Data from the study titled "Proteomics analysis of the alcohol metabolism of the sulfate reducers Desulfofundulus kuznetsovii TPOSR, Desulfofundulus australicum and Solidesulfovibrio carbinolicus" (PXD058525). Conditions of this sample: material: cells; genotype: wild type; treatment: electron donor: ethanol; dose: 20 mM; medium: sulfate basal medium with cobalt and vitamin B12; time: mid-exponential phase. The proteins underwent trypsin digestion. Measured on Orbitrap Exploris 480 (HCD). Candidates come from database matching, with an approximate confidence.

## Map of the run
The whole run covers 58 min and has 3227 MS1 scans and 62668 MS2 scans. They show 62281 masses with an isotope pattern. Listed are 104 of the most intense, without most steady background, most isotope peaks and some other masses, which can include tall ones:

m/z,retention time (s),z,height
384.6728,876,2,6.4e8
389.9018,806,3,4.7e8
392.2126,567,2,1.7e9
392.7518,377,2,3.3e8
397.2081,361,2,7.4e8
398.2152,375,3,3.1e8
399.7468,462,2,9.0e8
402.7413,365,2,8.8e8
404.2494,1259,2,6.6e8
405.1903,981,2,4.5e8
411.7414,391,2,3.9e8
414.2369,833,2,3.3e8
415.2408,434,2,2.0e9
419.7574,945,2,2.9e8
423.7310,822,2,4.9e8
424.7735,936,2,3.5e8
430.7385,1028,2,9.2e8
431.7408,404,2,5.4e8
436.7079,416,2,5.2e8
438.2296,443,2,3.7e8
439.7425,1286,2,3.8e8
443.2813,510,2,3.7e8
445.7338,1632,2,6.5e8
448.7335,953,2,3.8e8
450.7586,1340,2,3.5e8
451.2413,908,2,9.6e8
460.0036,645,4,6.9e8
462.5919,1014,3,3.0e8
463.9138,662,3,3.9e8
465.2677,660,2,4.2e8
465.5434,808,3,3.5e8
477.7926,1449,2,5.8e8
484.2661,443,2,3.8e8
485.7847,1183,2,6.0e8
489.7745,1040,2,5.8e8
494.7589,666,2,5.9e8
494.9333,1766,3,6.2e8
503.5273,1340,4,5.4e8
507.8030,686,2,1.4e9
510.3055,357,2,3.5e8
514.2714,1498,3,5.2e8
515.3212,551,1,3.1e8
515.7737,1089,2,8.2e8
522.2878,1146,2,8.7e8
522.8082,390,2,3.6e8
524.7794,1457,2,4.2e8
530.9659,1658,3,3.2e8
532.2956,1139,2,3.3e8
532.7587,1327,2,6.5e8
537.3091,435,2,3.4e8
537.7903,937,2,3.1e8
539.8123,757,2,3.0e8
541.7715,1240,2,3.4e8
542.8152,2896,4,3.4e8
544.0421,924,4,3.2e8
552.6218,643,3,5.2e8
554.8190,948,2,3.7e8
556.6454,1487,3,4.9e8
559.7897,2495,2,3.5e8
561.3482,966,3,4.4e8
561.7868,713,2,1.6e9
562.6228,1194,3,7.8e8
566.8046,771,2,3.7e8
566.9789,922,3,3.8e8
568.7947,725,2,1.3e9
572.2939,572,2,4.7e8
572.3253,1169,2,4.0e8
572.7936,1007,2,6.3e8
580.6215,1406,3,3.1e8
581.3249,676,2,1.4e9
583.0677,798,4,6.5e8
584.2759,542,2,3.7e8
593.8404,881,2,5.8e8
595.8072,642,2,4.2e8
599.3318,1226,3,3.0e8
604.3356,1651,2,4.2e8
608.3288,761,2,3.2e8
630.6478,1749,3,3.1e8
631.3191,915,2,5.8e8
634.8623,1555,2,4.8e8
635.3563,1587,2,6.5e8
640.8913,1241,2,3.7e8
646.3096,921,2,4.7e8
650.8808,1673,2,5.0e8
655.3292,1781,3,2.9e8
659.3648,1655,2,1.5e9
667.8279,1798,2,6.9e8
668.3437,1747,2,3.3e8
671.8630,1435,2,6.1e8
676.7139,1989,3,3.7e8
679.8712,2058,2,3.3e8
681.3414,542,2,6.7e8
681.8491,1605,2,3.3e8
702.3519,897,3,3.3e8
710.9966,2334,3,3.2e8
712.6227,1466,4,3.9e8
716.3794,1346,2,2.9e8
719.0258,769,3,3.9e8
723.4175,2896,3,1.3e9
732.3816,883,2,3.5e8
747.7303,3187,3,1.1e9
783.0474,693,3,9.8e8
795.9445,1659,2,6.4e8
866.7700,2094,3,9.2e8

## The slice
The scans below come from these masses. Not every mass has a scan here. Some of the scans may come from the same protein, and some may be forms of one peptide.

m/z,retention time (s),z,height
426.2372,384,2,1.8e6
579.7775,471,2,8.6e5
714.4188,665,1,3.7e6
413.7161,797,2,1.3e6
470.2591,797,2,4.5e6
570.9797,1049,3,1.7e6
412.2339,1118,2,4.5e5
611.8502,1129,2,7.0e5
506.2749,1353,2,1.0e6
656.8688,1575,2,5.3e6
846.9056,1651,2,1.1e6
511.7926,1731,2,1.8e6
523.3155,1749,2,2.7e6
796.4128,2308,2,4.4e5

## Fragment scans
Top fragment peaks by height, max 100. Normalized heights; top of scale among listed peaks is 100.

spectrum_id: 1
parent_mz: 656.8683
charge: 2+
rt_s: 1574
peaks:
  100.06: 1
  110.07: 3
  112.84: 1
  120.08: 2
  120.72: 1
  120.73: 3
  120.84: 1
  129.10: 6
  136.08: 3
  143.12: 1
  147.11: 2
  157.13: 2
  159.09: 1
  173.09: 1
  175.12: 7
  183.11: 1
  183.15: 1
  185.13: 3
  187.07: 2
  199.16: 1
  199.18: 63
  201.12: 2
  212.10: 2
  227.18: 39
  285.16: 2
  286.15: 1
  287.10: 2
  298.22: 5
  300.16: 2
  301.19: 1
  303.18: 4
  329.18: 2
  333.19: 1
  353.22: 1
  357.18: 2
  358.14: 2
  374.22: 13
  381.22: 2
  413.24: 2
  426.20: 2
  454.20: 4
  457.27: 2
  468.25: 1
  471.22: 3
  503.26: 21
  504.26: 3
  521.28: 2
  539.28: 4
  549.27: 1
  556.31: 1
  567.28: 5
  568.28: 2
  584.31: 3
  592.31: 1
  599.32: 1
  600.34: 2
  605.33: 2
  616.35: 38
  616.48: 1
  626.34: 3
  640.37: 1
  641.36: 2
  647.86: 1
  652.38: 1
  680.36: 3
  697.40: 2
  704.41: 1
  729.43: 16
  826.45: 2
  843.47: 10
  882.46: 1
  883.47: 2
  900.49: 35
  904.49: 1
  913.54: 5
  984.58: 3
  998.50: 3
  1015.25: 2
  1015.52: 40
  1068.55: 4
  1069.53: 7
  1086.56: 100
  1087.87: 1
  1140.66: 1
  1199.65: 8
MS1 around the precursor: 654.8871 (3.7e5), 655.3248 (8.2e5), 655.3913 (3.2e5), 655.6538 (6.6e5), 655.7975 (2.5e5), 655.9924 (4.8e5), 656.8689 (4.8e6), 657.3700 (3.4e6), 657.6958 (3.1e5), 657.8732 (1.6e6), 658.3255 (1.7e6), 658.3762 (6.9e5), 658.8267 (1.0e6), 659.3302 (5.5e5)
Interpretation: LLADGNLLEAQR
Posterior probability: 0.99
From: Uncharacterized protein (C3Y92_18570, A0A4P6HQY1, Solidesulfovibrio carbinolicus)
What each peak is: 157.13 = internal LA-CO, 175.12 = y(1), 185.13 = internal LA, 187.07 = internal AD, 199.18 = a(2), 227.18 = b(2), 285.16 = internal GNL, 287.10 = internal DGN, 298.22 = b(3), 300.16 = internal LAD, 303.18 = y(2), 357.18 = internal LADG, 358.14 = internal ADGN, 374.22 = y(3), 413.24 = b(4), 503.26 = y(4), 567.28 = b(6)-NH3, 584.31 = b(6), 599.32 = y(5)-NH3, 616.35 = y(5), 680.36 = b(7)-NH3, 697.40 = b(7), 729.43 = y(6), 826.45 = y(7)-NH3, 843.47 = y(7), 883.47 = y(8)-NH3, 900.49 = y(8), 998.50 = y(9)-NH3, 1015.52 = y(9), 1068.55 = y(10)-H2O, 1069.53 = y(10)-NH3, 1086.56 = y(10), 1199.65 = y(11)

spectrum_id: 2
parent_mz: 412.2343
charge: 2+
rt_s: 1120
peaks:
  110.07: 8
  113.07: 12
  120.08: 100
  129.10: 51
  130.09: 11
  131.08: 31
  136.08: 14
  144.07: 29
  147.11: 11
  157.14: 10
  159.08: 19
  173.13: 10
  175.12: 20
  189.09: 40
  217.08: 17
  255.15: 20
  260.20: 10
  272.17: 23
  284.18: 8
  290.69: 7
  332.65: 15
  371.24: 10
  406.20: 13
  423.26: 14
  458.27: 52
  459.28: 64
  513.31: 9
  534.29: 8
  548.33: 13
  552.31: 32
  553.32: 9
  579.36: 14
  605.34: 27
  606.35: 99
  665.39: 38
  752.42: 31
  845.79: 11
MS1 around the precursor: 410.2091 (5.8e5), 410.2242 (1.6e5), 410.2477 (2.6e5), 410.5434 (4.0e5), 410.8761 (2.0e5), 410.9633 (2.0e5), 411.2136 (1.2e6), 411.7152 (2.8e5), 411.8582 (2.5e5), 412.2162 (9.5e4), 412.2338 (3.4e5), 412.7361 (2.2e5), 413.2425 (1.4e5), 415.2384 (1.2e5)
Interpretation: ASLEYLK
Posterior probability: 0.99
From: Uncharacterized protein (C3Y92_18570, A0A4P6HQY1, Solidesulfovibrio carbinolicus)
What each peak is: 129.10 = y(1)-H2O, 130.09 = y(1)-NH3, 131.08 = a(2), 136.08 = Y immonium, 147.11 = y(1), 159.08 = b(2), 260.20 = y(2), 406.20 = internal LEY, 423.26 = y(3), 534.29 = y(4)-H2O, 552.31 = y(4), 665.39 = y(5), 752.42 = y(6)

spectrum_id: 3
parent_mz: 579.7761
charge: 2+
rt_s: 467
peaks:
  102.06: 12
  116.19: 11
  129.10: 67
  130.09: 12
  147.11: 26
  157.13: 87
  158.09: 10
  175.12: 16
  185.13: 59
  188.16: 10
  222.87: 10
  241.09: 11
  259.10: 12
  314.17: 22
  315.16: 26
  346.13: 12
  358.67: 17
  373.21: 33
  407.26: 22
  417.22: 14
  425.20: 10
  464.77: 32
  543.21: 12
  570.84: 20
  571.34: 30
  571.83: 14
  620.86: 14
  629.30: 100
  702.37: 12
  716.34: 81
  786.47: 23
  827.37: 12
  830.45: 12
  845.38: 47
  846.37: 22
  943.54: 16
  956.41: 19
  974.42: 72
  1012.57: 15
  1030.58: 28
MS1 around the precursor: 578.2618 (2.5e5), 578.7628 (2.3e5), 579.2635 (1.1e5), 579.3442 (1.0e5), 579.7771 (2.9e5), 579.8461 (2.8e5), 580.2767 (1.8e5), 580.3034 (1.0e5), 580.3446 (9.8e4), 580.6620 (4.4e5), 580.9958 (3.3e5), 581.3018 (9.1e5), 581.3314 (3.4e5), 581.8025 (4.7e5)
Interpretation: ALEESPDNQR
Posterior probability: 0.99
From: Uncharacterized protein (C3Y92_18570, A0A4P6HQY1, Solidesulfovibrio carbinolicus)
What each peak is: 102.06 = E immonium, 157.13 = a(2), 158.09 = y(1)-NH3, 175.12 = y(1), 185.13 = b(2), 241.09 = internal EE-H2O, 259.10 = internal EE, 314.17 = b(3), 315.16 = y(5)^2+, 358.67 = y(6)^2+, 417.22 = y(3), 629.30 = y(5), 716.34 = y(6), 827.37 = y(7)-H2O, 845.38 = y(7), 956.41 = y(8)-H2O, 974.42 = y(8)
Probably mixed in: KSLKESLPEK, charge 2, m/z 579.85; its peaks: 147.11 = y(1), 373.21 = y(3), 702.37 = y(6), 786.47 = b(7), 1012.57 = b(9), 1030.58 = y(9)

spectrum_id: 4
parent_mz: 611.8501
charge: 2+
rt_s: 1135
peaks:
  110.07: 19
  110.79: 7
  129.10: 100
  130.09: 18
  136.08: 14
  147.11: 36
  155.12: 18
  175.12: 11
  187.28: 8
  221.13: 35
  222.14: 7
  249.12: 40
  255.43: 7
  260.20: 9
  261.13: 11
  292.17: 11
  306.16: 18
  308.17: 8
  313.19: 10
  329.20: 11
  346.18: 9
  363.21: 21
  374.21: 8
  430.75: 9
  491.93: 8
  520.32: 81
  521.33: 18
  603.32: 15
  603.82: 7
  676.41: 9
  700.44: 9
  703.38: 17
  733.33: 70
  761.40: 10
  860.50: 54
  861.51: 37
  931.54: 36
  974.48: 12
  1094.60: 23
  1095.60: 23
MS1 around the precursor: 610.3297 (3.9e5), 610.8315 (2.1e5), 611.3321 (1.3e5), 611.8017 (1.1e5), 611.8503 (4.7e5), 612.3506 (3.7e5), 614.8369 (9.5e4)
Interpretation: KYAPSGVPYLK
Posterior probability: 0.99
From: Uncharacterized protein (C3Y92_18570, A0A4P6HQY1, Solidesulfovibrio carbinolicus)
What each peak is: 129.10 = y(1)-H2O, 130.09 = y(1)-NH3, 136.08 = Y immonium, 147.11 = y(1), 260.20 = y(2), 261.13 = internal PY, 292.17 = b(2), 346.18 = b(3)-NH3, 363.21 = b(3), 374.21 = internal PYL, 430.75 = y(8)^2+, 520.32 = y(4), 603.32 = prec-NH3^2+, 676.41 = y(6), 703.38 = b(7), 860.50 = y(8), 931.54 = y(9), 1094.60 = y(10), 1095.60 = y(10) 13C

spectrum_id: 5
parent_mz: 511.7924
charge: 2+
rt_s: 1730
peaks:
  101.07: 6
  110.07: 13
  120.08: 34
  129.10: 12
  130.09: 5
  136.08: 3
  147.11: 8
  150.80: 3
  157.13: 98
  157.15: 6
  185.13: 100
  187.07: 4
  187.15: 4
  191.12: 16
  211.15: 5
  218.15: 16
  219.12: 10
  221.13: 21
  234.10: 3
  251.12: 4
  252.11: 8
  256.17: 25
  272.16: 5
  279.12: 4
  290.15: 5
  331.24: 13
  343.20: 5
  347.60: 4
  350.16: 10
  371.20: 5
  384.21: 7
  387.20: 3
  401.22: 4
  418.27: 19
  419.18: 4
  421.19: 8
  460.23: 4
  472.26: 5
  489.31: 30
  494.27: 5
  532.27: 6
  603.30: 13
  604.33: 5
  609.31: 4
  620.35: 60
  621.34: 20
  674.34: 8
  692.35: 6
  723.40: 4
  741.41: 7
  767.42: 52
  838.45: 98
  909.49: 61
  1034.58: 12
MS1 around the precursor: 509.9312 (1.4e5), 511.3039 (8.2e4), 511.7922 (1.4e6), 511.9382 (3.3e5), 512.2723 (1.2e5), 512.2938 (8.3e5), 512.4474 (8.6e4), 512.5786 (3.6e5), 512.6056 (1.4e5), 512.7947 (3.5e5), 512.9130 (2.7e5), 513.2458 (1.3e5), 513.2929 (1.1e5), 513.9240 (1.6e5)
Interpretation: LAAFMASLAK
Posterior probability: 0.99
From: Uncharacterized protein (C3Y92_18570, A0A4P6HQY1, Solidesulfovibrio carbinolicus)
What each peak is: 120.08 = F immonium, 129.10 = y(1)-H2O, 130.09 = y(1)-NH3, 147.11 = y(1), 157.13 = a(2), 185.13 = b(2), 191.12 = internal AF-CO, 218.15 = y(2), 219.12 = internal AF, 251.12 = internal FM-CO, 256.17 = b(3), 272.16 = internal ASL, 279.12 = internal FM, 290.15 = internal AAF, 331.24 = y(3), 343.20 = internal ASLA, 350.16 = internal AFM, 384.21 = y(7)^2+, 418.27 = y(4), 421.19 = internal AAFM, 489.31 = y(5), 620.35 = y(6), 674.34 = b(7)-H2O, 692.35 = b(7), 767.42 = y(7), 838.45 = y(8), 909.49 = y(9)

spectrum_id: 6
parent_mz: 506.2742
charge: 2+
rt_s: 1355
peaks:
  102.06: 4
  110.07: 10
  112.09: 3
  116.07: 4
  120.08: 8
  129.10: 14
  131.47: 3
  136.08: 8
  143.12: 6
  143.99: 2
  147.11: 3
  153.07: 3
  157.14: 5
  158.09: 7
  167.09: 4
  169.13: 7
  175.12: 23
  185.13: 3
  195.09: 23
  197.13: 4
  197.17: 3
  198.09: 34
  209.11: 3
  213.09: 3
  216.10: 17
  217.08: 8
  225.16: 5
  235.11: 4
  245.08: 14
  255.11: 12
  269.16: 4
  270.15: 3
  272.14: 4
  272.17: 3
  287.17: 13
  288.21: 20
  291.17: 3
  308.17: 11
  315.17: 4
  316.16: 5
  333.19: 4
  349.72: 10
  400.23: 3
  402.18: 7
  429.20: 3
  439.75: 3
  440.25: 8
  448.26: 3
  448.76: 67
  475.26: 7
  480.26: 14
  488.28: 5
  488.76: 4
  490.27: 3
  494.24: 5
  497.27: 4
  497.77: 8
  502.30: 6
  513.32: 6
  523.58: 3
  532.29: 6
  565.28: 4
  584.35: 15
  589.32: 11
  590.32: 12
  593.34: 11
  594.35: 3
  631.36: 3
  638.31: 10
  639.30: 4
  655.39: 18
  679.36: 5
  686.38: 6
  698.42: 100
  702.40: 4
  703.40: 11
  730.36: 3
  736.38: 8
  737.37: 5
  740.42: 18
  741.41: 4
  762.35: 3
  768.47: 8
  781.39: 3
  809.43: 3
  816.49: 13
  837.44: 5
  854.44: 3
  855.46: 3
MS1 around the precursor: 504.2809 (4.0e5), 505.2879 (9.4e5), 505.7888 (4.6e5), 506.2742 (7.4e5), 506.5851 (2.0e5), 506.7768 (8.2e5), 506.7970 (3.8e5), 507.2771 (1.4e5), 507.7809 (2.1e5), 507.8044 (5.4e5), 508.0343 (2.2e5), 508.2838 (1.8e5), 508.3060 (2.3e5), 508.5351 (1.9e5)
Interpretation: DRFLFGTR
Posterior probability: 0.99
From: Glycosyltransferase (C3Y92_01685, A0A4P6HXN2, Solidesulfovibrio carbinolicus)
What each peak is: 112.09 = R-NH3 immonium, 120.08 = F immonium, 158.09 = y(1)-NH3, 175.12 = y(1), 255.11 = b(2)-NH3, 272.14 = b(2), 316.16 = y(3)-NH3, 333.19 = y(3), 402.18 = b(3)-NH3, 439.75 = y(7)-H2O^2+, 440.25 = y(7)-NH3^2+, 448.76 = y(7)^2+, 480.26 = y(4), 497.27 = prec-H2O^2+, 497.77 = prec-NH3^2+, 532.29 = b(4), 593.34 = y(5), 679.36 = b(5), 736.38 = b(6), 740.42 = y(6), 809.43 = a(7), 837.44 = b(7)
Probably mixed in: GSAVPVVDLR, charge 2, m/z 506.80; its peaks: 216.10 = b(3), 288.21 = y(2), 315.17 = b(4), 502.30 = y(4), 698.42 = y(6)

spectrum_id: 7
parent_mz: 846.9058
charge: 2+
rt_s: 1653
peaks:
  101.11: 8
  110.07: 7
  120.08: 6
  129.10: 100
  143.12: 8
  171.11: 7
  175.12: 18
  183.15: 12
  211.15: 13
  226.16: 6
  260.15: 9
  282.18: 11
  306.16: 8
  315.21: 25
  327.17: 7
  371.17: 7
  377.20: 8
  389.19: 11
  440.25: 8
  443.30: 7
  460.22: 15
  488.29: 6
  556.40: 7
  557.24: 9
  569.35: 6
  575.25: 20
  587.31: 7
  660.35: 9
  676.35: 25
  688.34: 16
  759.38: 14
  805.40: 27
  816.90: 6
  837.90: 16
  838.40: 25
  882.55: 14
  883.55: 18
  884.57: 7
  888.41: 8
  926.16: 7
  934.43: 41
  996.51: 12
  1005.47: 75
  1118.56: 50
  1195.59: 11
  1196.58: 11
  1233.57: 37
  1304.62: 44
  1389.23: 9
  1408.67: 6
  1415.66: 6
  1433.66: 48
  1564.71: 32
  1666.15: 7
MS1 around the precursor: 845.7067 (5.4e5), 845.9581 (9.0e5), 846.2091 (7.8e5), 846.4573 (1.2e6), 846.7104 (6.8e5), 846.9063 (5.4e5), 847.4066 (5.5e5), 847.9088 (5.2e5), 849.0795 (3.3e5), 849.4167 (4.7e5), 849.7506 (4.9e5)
Interpretation: KMEADLAEEGLEAMR
Posterior probability: 0.99
From: Uncharacterized protein (C3Y92_18570, A0A4P6HQY1, Solidesulfovibrio carbinolicus)
What each peak is: 101.11 = a(1), 143.12 = internal GL-CO, 171.11 = internal GL, 175.12 = y(1), 260.15 = b(2), 306.16 = y(2), 371.17 = b(3)-H2O, 377.20 = y(3), 389.19 = b(3), 460.22 = b(4), 557.24 = b(5)-H2O, 575.25 = b(5), 676.35 = y(6), 688.34 = b(6), 759.38 = b(7), 805.40 = y(7), 837.90 = prec-H2O^2+, 838.40 = prec-NH3^2+, 888.41 = b(8), 934.43 = y(8), 1005.47 = y(9), 1118.56 = y(10), 1233.57 = y(11), 1304.62 = y(12), 1415.66 = y(13)-H2O, 1433.66 = y(13), 1564.71 = y(14)

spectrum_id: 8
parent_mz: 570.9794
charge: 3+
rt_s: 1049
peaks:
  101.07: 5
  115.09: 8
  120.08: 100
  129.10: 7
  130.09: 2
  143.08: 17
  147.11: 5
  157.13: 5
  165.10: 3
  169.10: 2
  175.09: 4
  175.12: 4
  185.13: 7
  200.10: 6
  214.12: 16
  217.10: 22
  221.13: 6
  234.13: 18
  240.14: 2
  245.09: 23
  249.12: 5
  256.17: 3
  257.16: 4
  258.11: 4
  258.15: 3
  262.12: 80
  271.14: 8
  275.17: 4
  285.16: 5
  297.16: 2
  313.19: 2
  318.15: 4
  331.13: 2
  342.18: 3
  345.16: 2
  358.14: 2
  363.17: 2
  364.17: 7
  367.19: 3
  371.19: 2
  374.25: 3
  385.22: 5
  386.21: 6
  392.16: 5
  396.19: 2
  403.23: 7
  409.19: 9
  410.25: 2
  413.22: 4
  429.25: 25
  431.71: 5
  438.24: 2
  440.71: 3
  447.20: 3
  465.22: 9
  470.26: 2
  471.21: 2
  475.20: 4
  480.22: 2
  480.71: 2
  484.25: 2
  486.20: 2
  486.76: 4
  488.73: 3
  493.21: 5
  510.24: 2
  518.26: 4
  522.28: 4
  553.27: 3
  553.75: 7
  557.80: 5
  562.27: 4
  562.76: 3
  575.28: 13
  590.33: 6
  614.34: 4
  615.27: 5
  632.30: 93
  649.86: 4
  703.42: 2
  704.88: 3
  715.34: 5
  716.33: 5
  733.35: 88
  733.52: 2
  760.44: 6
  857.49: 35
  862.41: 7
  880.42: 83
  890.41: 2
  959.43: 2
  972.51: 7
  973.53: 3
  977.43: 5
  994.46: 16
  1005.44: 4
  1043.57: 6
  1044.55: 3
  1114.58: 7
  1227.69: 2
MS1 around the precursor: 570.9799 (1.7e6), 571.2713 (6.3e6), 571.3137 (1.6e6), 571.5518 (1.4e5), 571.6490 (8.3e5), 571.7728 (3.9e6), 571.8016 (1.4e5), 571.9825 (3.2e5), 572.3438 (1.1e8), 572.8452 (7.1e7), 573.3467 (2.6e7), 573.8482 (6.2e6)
Interpretation: AAAAQALAADPGLTDAKR
Posterior probability: 0.99
From: Uncharacterized protein (C3Y92_18570, A0A4P6HQY1, Solidesulfovibrio carbinolicus)
What each peak is: 101.07 = Q immonium, 115.09 = a(2), 143.08 = b(2), 175.12 = y(1), 214.12 = b(3), 257.16 = a(4), 285.16 = b(4), 374.25 = y(3), 385.22 = a(5), 396.19 = b(5)-NH3, 413.22 = b(5), 429.25 = y(8)^2+, 484.25 = b(6), 486.76 = y(9)^2+, 522.28 = y(10)^2+, 557.80 = y(11)^2+, 590.33 = y(5), 614.34 = y(12)^2+, 649.86 = y(13)^2+, 703.42 = y(6), 704.88 = y(14)-H2O^2+, 760.44 = y(7), 857.49 = y(8), 972.51 = y(9), 1043.57 = y(10), 1114.58 = y(11), 1227.69 = y(12)
Probably mixed in: FNFTGGDQQK, charge 2, m/z 571.27; its peaks: 147.11 = y(1), 262.12 = b(2), 275.17 = y(2), 403.23 = y(3), 409.19 = b(3), 510.24 = b(4), 518.26 = y(4), 575.28 = y(5), 632.30 = y(6), 733.35 = y(7), 880.42 = y(8), 994.46 = y(9)

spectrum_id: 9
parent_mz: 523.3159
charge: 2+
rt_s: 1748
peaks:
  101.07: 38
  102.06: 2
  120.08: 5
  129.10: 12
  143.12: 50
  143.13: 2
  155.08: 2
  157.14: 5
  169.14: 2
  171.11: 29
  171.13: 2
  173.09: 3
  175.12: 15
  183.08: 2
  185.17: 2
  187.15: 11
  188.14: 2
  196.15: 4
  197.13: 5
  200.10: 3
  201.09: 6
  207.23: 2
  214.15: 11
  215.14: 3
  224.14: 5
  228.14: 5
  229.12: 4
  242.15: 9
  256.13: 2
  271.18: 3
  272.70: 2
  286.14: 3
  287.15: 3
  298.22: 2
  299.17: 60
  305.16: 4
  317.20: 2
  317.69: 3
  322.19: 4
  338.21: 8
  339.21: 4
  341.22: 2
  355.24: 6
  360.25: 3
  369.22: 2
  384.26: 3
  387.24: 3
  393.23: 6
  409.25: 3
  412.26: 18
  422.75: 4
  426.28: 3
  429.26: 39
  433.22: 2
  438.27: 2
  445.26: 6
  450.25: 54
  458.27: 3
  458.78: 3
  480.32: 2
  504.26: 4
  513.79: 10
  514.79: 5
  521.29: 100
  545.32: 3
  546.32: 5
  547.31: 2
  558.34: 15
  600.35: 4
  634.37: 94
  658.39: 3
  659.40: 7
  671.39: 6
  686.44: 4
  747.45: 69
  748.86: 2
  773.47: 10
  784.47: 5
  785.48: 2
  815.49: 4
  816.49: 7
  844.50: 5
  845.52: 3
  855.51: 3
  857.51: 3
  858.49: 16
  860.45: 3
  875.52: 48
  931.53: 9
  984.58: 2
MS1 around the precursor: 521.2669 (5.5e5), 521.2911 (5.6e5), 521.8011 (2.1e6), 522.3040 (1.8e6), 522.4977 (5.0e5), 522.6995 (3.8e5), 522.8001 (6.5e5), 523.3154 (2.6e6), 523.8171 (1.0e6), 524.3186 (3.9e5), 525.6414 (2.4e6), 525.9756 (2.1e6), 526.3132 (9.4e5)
Interpretation: AVQLLAGAFR
Posterior probability: 0.99
From: Uncharacterized protein (C3Y92_18570, A0A4P6HQY1, Solidesulfovibrio carbinolicus)
What each peak is: 101.07 = Q immonium, 120.08 = F immonium, 143.12 = a(2), 171.11 = b(2), 175.12 = y(1), 200.10 = internal AGA, 214.15 = internal QL-CO, 228.14 = internal VQ, 242.15 = internal QL, 271.18 = a(3), 298.22 = internal LLA, 299.17 = b(3), 305.16 = y(2)-NH3, 317.69 = y(6)^2+, 322.19 = y(2), 341.22 = internal VQL, 355.24 = internal QLL, 384.26 = a(4), 393.23 = y(3), 412.26 = b(4), 426.28 = internal QLLA, 433.22 = y(4)-NH3, 438.27 = y(8)^2+, 450.25 = y(4), 504.26 = y(5)-NH3, 521.29 = y(5), 634.37 = y(6), 747.45 = y(7), 858.49 = y(8)-NH3, 875.52 = y(8)
Probably mixed in: TLAEVAQAIAEAPKR, charge 3, m/z 523.30; its peaks: 215.14 = b(2), 600.35 = y(5), 671.39 = y(6), 784.47 = y(7), 855.51 = y(8)

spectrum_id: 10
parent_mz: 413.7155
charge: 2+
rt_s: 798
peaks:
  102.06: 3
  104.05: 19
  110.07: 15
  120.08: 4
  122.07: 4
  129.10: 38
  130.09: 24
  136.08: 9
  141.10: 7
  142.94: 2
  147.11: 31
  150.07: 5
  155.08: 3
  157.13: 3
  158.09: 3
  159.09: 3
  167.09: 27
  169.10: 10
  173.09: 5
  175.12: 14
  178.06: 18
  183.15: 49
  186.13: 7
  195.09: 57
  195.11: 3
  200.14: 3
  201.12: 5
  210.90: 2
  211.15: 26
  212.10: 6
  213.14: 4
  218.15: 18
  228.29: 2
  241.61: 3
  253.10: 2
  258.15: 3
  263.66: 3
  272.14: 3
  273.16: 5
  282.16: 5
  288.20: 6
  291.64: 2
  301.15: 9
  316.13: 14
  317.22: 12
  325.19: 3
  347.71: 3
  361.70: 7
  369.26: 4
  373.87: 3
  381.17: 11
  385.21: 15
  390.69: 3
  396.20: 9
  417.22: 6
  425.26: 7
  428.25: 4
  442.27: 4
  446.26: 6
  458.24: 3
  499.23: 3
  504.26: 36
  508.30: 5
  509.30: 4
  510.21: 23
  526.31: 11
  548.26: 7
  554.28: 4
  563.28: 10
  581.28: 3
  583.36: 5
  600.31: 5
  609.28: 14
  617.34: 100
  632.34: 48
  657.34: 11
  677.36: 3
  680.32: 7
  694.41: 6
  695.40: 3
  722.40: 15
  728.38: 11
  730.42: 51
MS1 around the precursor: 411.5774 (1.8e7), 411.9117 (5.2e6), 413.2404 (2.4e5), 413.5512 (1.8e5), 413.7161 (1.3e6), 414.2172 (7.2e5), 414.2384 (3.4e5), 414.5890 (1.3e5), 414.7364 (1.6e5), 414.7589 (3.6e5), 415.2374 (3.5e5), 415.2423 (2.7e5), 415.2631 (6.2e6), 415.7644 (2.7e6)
Interpretation: GHWEVAK
Posterior probability: 0.99
From: Uncharacterized protein (C3Y92_18570, A0A4P6HQY1, Solidesulfovibrio carbinolicus)
What each peak is: 102.06 = E immonium, 110.07 = H immonium, 129.10 = y(1)-H2O, 130.09 = y(1)-NH3, 147.11 = y(1), 159.09 = W immonium, 167.09 = a(2), 195.09 = b(2), 200.14 = y(2)-H2O, 201.12 = y(2)-NH3, 218.15 = y(2), 317.22 = y(3), 381.17 = b(3), 385.21 = y(6)^2+, 428.25 = y(4)-H2O, 446.26 = y(4), 510.21 = b(4), 609.28 = b(5), 632.34 = y(5), 680.32 = b(6)

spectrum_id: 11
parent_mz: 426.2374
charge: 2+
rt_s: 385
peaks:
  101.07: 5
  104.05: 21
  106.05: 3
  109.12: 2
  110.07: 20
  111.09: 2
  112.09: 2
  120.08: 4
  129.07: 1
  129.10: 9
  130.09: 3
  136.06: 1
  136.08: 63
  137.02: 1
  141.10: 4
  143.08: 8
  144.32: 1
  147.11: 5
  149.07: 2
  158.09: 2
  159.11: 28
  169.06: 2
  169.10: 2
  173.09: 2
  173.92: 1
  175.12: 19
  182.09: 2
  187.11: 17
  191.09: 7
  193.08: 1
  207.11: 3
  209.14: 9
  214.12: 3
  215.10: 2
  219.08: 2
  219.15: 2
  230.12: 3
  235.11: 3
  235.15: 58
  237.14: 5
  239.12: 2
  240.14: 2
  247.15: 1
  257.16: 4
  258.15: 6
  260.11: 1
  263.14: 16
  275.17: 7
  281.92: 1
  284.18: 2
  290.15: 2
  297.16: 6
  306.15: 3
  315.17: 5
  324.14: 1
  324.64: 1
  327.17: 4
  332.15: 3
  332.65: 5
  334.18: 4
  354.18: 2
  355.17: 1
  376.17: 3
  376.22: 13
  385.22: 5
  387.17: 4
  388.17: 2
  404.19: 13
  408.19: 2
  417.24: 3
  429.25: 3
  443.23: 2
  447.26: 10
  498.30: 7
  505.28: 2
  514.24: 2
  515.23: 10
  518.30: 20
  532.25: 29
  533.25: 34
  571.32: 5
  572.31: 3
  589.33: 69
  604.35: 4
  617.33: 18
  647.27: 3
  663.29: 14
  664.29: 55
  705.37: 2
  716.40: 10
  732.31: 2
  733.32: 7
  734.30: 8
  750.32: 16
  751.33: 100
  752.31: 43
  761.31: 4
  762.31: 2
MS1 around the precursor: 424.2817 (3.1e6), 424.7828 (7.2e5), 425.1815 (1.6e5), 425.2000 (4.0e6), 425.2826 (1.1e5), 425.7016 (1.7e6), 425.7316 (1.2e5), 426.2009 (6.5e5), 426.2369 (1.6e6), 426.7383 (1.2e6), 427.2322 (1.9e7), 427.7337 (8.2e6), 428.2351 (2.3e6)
Interpretation: VYAAATQK
Posterior probability: 0.99
From: Uncharacterized protein (C3Y92_18570, A0A4P6HQY1, Solidesulfovibrio carbinolicus)
What each peak is: 101.07 = Q immonium, 129.10 = y(1)-H2O, 130.09 = y(1)-NH3, 136.08 = Y immonium, 147.11 = y(1), 214.12 = internal AAA, 235.15 = a(2), 257.16 = y(2)-H2O, 258.15 = y(2)-NH3, 263.14 = b(2), 275.17 = y(2), 306.15 = internal YAA, 315.17 = internal AAAT, 334.18 = b(3), 376.22 = y(3), 417.24 = prec-H2O^2+, 429.25 = y(4)-H2O, 447.26 = y(4), 518.30 = y(5), 571.32 = y(6)-H2O, 572.31 = y(6)-NH3, 589.33 = y(6)
Probably mixed in: VSMQNDR, charge 2, m/z 425.20; its peaks: 175.12 = y(1), 187.11 = b(2), 290.15 = y(2), 404.19 = y(3), 532.25 = y(4), 663.29 = y(5), 750.32 = y(6)

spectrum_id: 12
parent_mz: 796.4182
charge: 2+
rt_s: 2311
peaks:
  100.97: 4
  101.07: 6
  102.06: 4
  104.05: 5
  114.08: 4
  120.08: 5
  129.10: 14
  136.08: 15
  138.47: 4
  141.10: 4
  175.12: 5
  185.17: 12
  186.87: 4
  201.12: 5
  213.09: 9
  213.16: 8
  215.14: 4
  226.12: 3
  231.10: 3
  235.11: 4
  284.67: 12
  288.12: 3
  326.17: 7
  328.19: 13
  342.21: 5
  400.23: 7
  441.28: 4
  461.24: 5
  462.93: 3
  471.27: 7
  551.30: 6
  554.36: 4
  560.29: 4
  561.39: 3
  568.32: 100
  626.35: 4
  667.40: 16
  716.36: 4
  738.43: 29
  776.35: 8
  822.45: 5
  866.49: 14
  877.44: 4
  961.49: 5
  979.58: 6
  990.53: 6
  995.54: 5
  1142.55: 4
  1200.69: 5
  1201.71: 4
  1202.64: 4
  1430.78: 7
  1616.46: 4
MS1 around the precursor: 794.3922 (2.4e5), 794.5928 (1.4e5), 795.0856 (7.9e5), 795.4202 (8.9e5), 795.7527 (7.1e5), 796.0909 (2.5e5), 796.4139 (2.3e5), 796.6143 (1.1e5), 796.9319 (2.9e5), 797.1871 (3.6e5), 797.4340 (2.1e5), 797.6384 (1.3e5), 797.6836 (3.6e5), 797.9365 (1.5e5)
Interpretation: unidentified
Seems to contain ions of: VLDLLNAKYGITEPDLYSAELQAVPAGPAR, charge 4, m/z 796.94; its peaks: 213.16 = b(2), 554.36 = b(5), 568.32 = y(6), 738.43 = y(8), 866.49 = y(9), 1200.69 = b(11)

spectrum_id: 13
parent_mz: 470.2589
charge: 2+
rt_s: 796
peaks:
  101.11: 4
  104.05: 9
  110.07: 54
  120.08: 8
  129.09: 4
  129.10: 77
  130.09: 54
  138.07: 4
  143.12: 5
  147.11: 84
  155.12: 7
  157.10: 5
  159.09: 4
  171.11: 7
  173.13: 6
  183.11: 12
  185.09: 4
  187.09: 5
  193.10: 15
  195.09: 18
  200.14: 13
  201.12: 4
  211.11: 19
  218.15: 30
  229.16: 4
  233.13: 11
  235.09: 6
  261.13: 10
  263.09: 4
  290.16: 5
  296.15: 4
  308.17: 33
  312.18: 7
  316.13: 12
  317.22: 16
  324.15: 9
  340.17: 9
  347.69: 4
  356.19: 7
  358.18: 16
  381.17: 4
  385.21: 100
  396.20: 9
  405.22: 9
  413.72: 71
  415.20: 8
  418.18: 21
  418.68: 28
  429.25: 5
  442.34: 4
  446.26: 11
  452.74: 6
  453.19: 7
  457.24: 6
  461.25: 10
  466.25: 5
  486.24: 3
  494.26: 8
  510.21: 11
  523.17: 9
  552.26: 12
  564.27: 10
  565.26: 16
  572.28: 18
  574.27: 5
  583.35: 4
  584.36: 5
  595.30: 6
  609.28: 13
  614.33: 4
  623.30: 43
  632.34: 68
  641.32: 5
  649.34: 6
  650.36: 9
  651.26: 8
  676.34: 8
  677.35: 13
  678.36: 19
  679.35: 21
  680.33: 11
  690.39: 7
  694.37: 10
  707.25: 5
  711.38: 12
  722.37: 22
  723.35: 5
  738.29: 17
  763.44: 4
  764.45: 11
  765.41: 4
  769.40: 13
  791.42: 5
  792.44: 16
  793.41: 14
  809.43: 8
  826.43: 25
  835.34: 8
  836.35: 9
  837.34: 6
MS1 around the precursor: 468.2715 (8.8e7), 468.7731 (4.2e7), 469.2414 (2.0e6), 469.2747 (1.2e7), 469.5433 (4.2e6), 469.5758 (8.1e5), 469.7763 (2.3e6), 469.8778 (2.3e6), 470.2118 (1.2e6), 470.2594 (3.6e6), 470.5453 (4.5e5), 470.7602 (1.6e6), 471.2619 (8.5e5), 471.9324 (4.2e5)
Compared with scan 10, the neutral mass is about 113.09 Da heavier. The two peak together, so the shorter may have broken off the longer in the ion source. Shared peaks include that scan's y(1), y(2), y(3), y(4), y(5) and y(6)^2+. Moved by the same mass: that scan's b(2) to 308.17 (b(3) here), b(3) to 494.26 (b(4) here), b(4) to 623.30 (b(5) here), b(5) to 722.37 (b(6) here), b(6) to 793.41 (b(7) here).
Interpretation: LGHWEVAK
Posterior probability: 0.99
From: Uncharacterized protein (C3Y92_18570, A0A4P6HQY1, Solidesulfovibrio carbinolicus)
What each peak is: 101.11 = K immonium, 110.07 = H immonium, 129.10 = y(1)-H2O, 130.09 = y(1)-NH3, 143.12 = a(2), 147.11 = y(1), 159.09 = W immonium, 171.11 = b(2), 195.09 = internal GH, 200.14 = y(2)-H2O, 201.12 = y(2)-NH3, 218.15 = y(2), 290.16 = b(3)-H2O, 296.15 = internal HW-CO, 308.17 = b(3), 316.13 = internal WE, 317.22 = y(3), 324.15 = internal HW, 381.17 = internal GHW, 385.21 = y(6)^2+, 413.72 = y(7)^2+, 415.20 = internal WEV, 446.26 = y(4), 461.25 = prec-H2O^2+, 486.24 = internal WEVA, 494.26 = b(4), 510.21 = internal GHWE, 552.26 = internal HWEV, 595.30 = a(5), 623.30 = b(5), 632.34 = y(5), 722.37 = b(6), 765.41 = a(7), 769.40 = y(6), 793.41 = b(7), 826.43 = y(7)

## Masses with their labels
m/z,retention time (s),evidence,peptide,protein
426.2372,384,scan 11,VYAAATQK,Uncharacterized protein (A0A4P6HQY1)
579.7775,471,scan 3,ALEESPDNQR,Uncharacterized protein (A0A4P6HQY1)
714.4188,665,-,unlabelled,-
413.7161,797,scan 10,GHWEVAK,Uncharacterized protein (A0A4P6HQY1)
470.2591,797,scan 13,LGHWEVAK,Uncharacterized protein (A0A4P6HQY1)
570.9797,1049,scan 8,AAAAQALAADPGLTDAKR,Uncharacterized protein (A0A4P6HQY1)
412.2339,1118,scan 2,ASLEYLK,Uncharacterized protein (A0A4P6HQY1)
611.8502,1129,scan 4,KYAPSGVPYLK,Uncharacterized protein (A0A4P6HQY1)
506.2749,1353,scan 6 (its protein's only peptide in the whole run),DRFLFGTR,Glycosyltransferase (A0A4P6HXN2) (rests on one peptide)
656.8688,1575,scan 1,LLADGNLLEAQR,Uncharacterized protein (A0A4P6HQY1)
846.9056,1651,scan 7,KMEADLAEEGLEAMR,Uncharacterized protein (A0A4P6HQY1)
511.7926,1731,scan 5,LAAFMASLAK,Uncharacterized protein (A0A4P6HQY1)
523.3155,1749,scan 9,AVQLLAGAFR,Uncharacterized protein (A0A4P6HQY1)
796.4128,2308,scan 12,unlabelled,-

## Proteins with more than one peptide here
- Scans 1, 2, 3, 4, 5, 7, 8, 9, 10, 11 and 13: 11 peptides of Uncharacterized protein (C3Y92_18570, A0A4P6HQY1, Solidesulfovibrio carbinolicus). These scans cover residues 27-36, 70-80, 86-110, 126-137, 168-174, 176-185 and 231-264 of its 273 residues.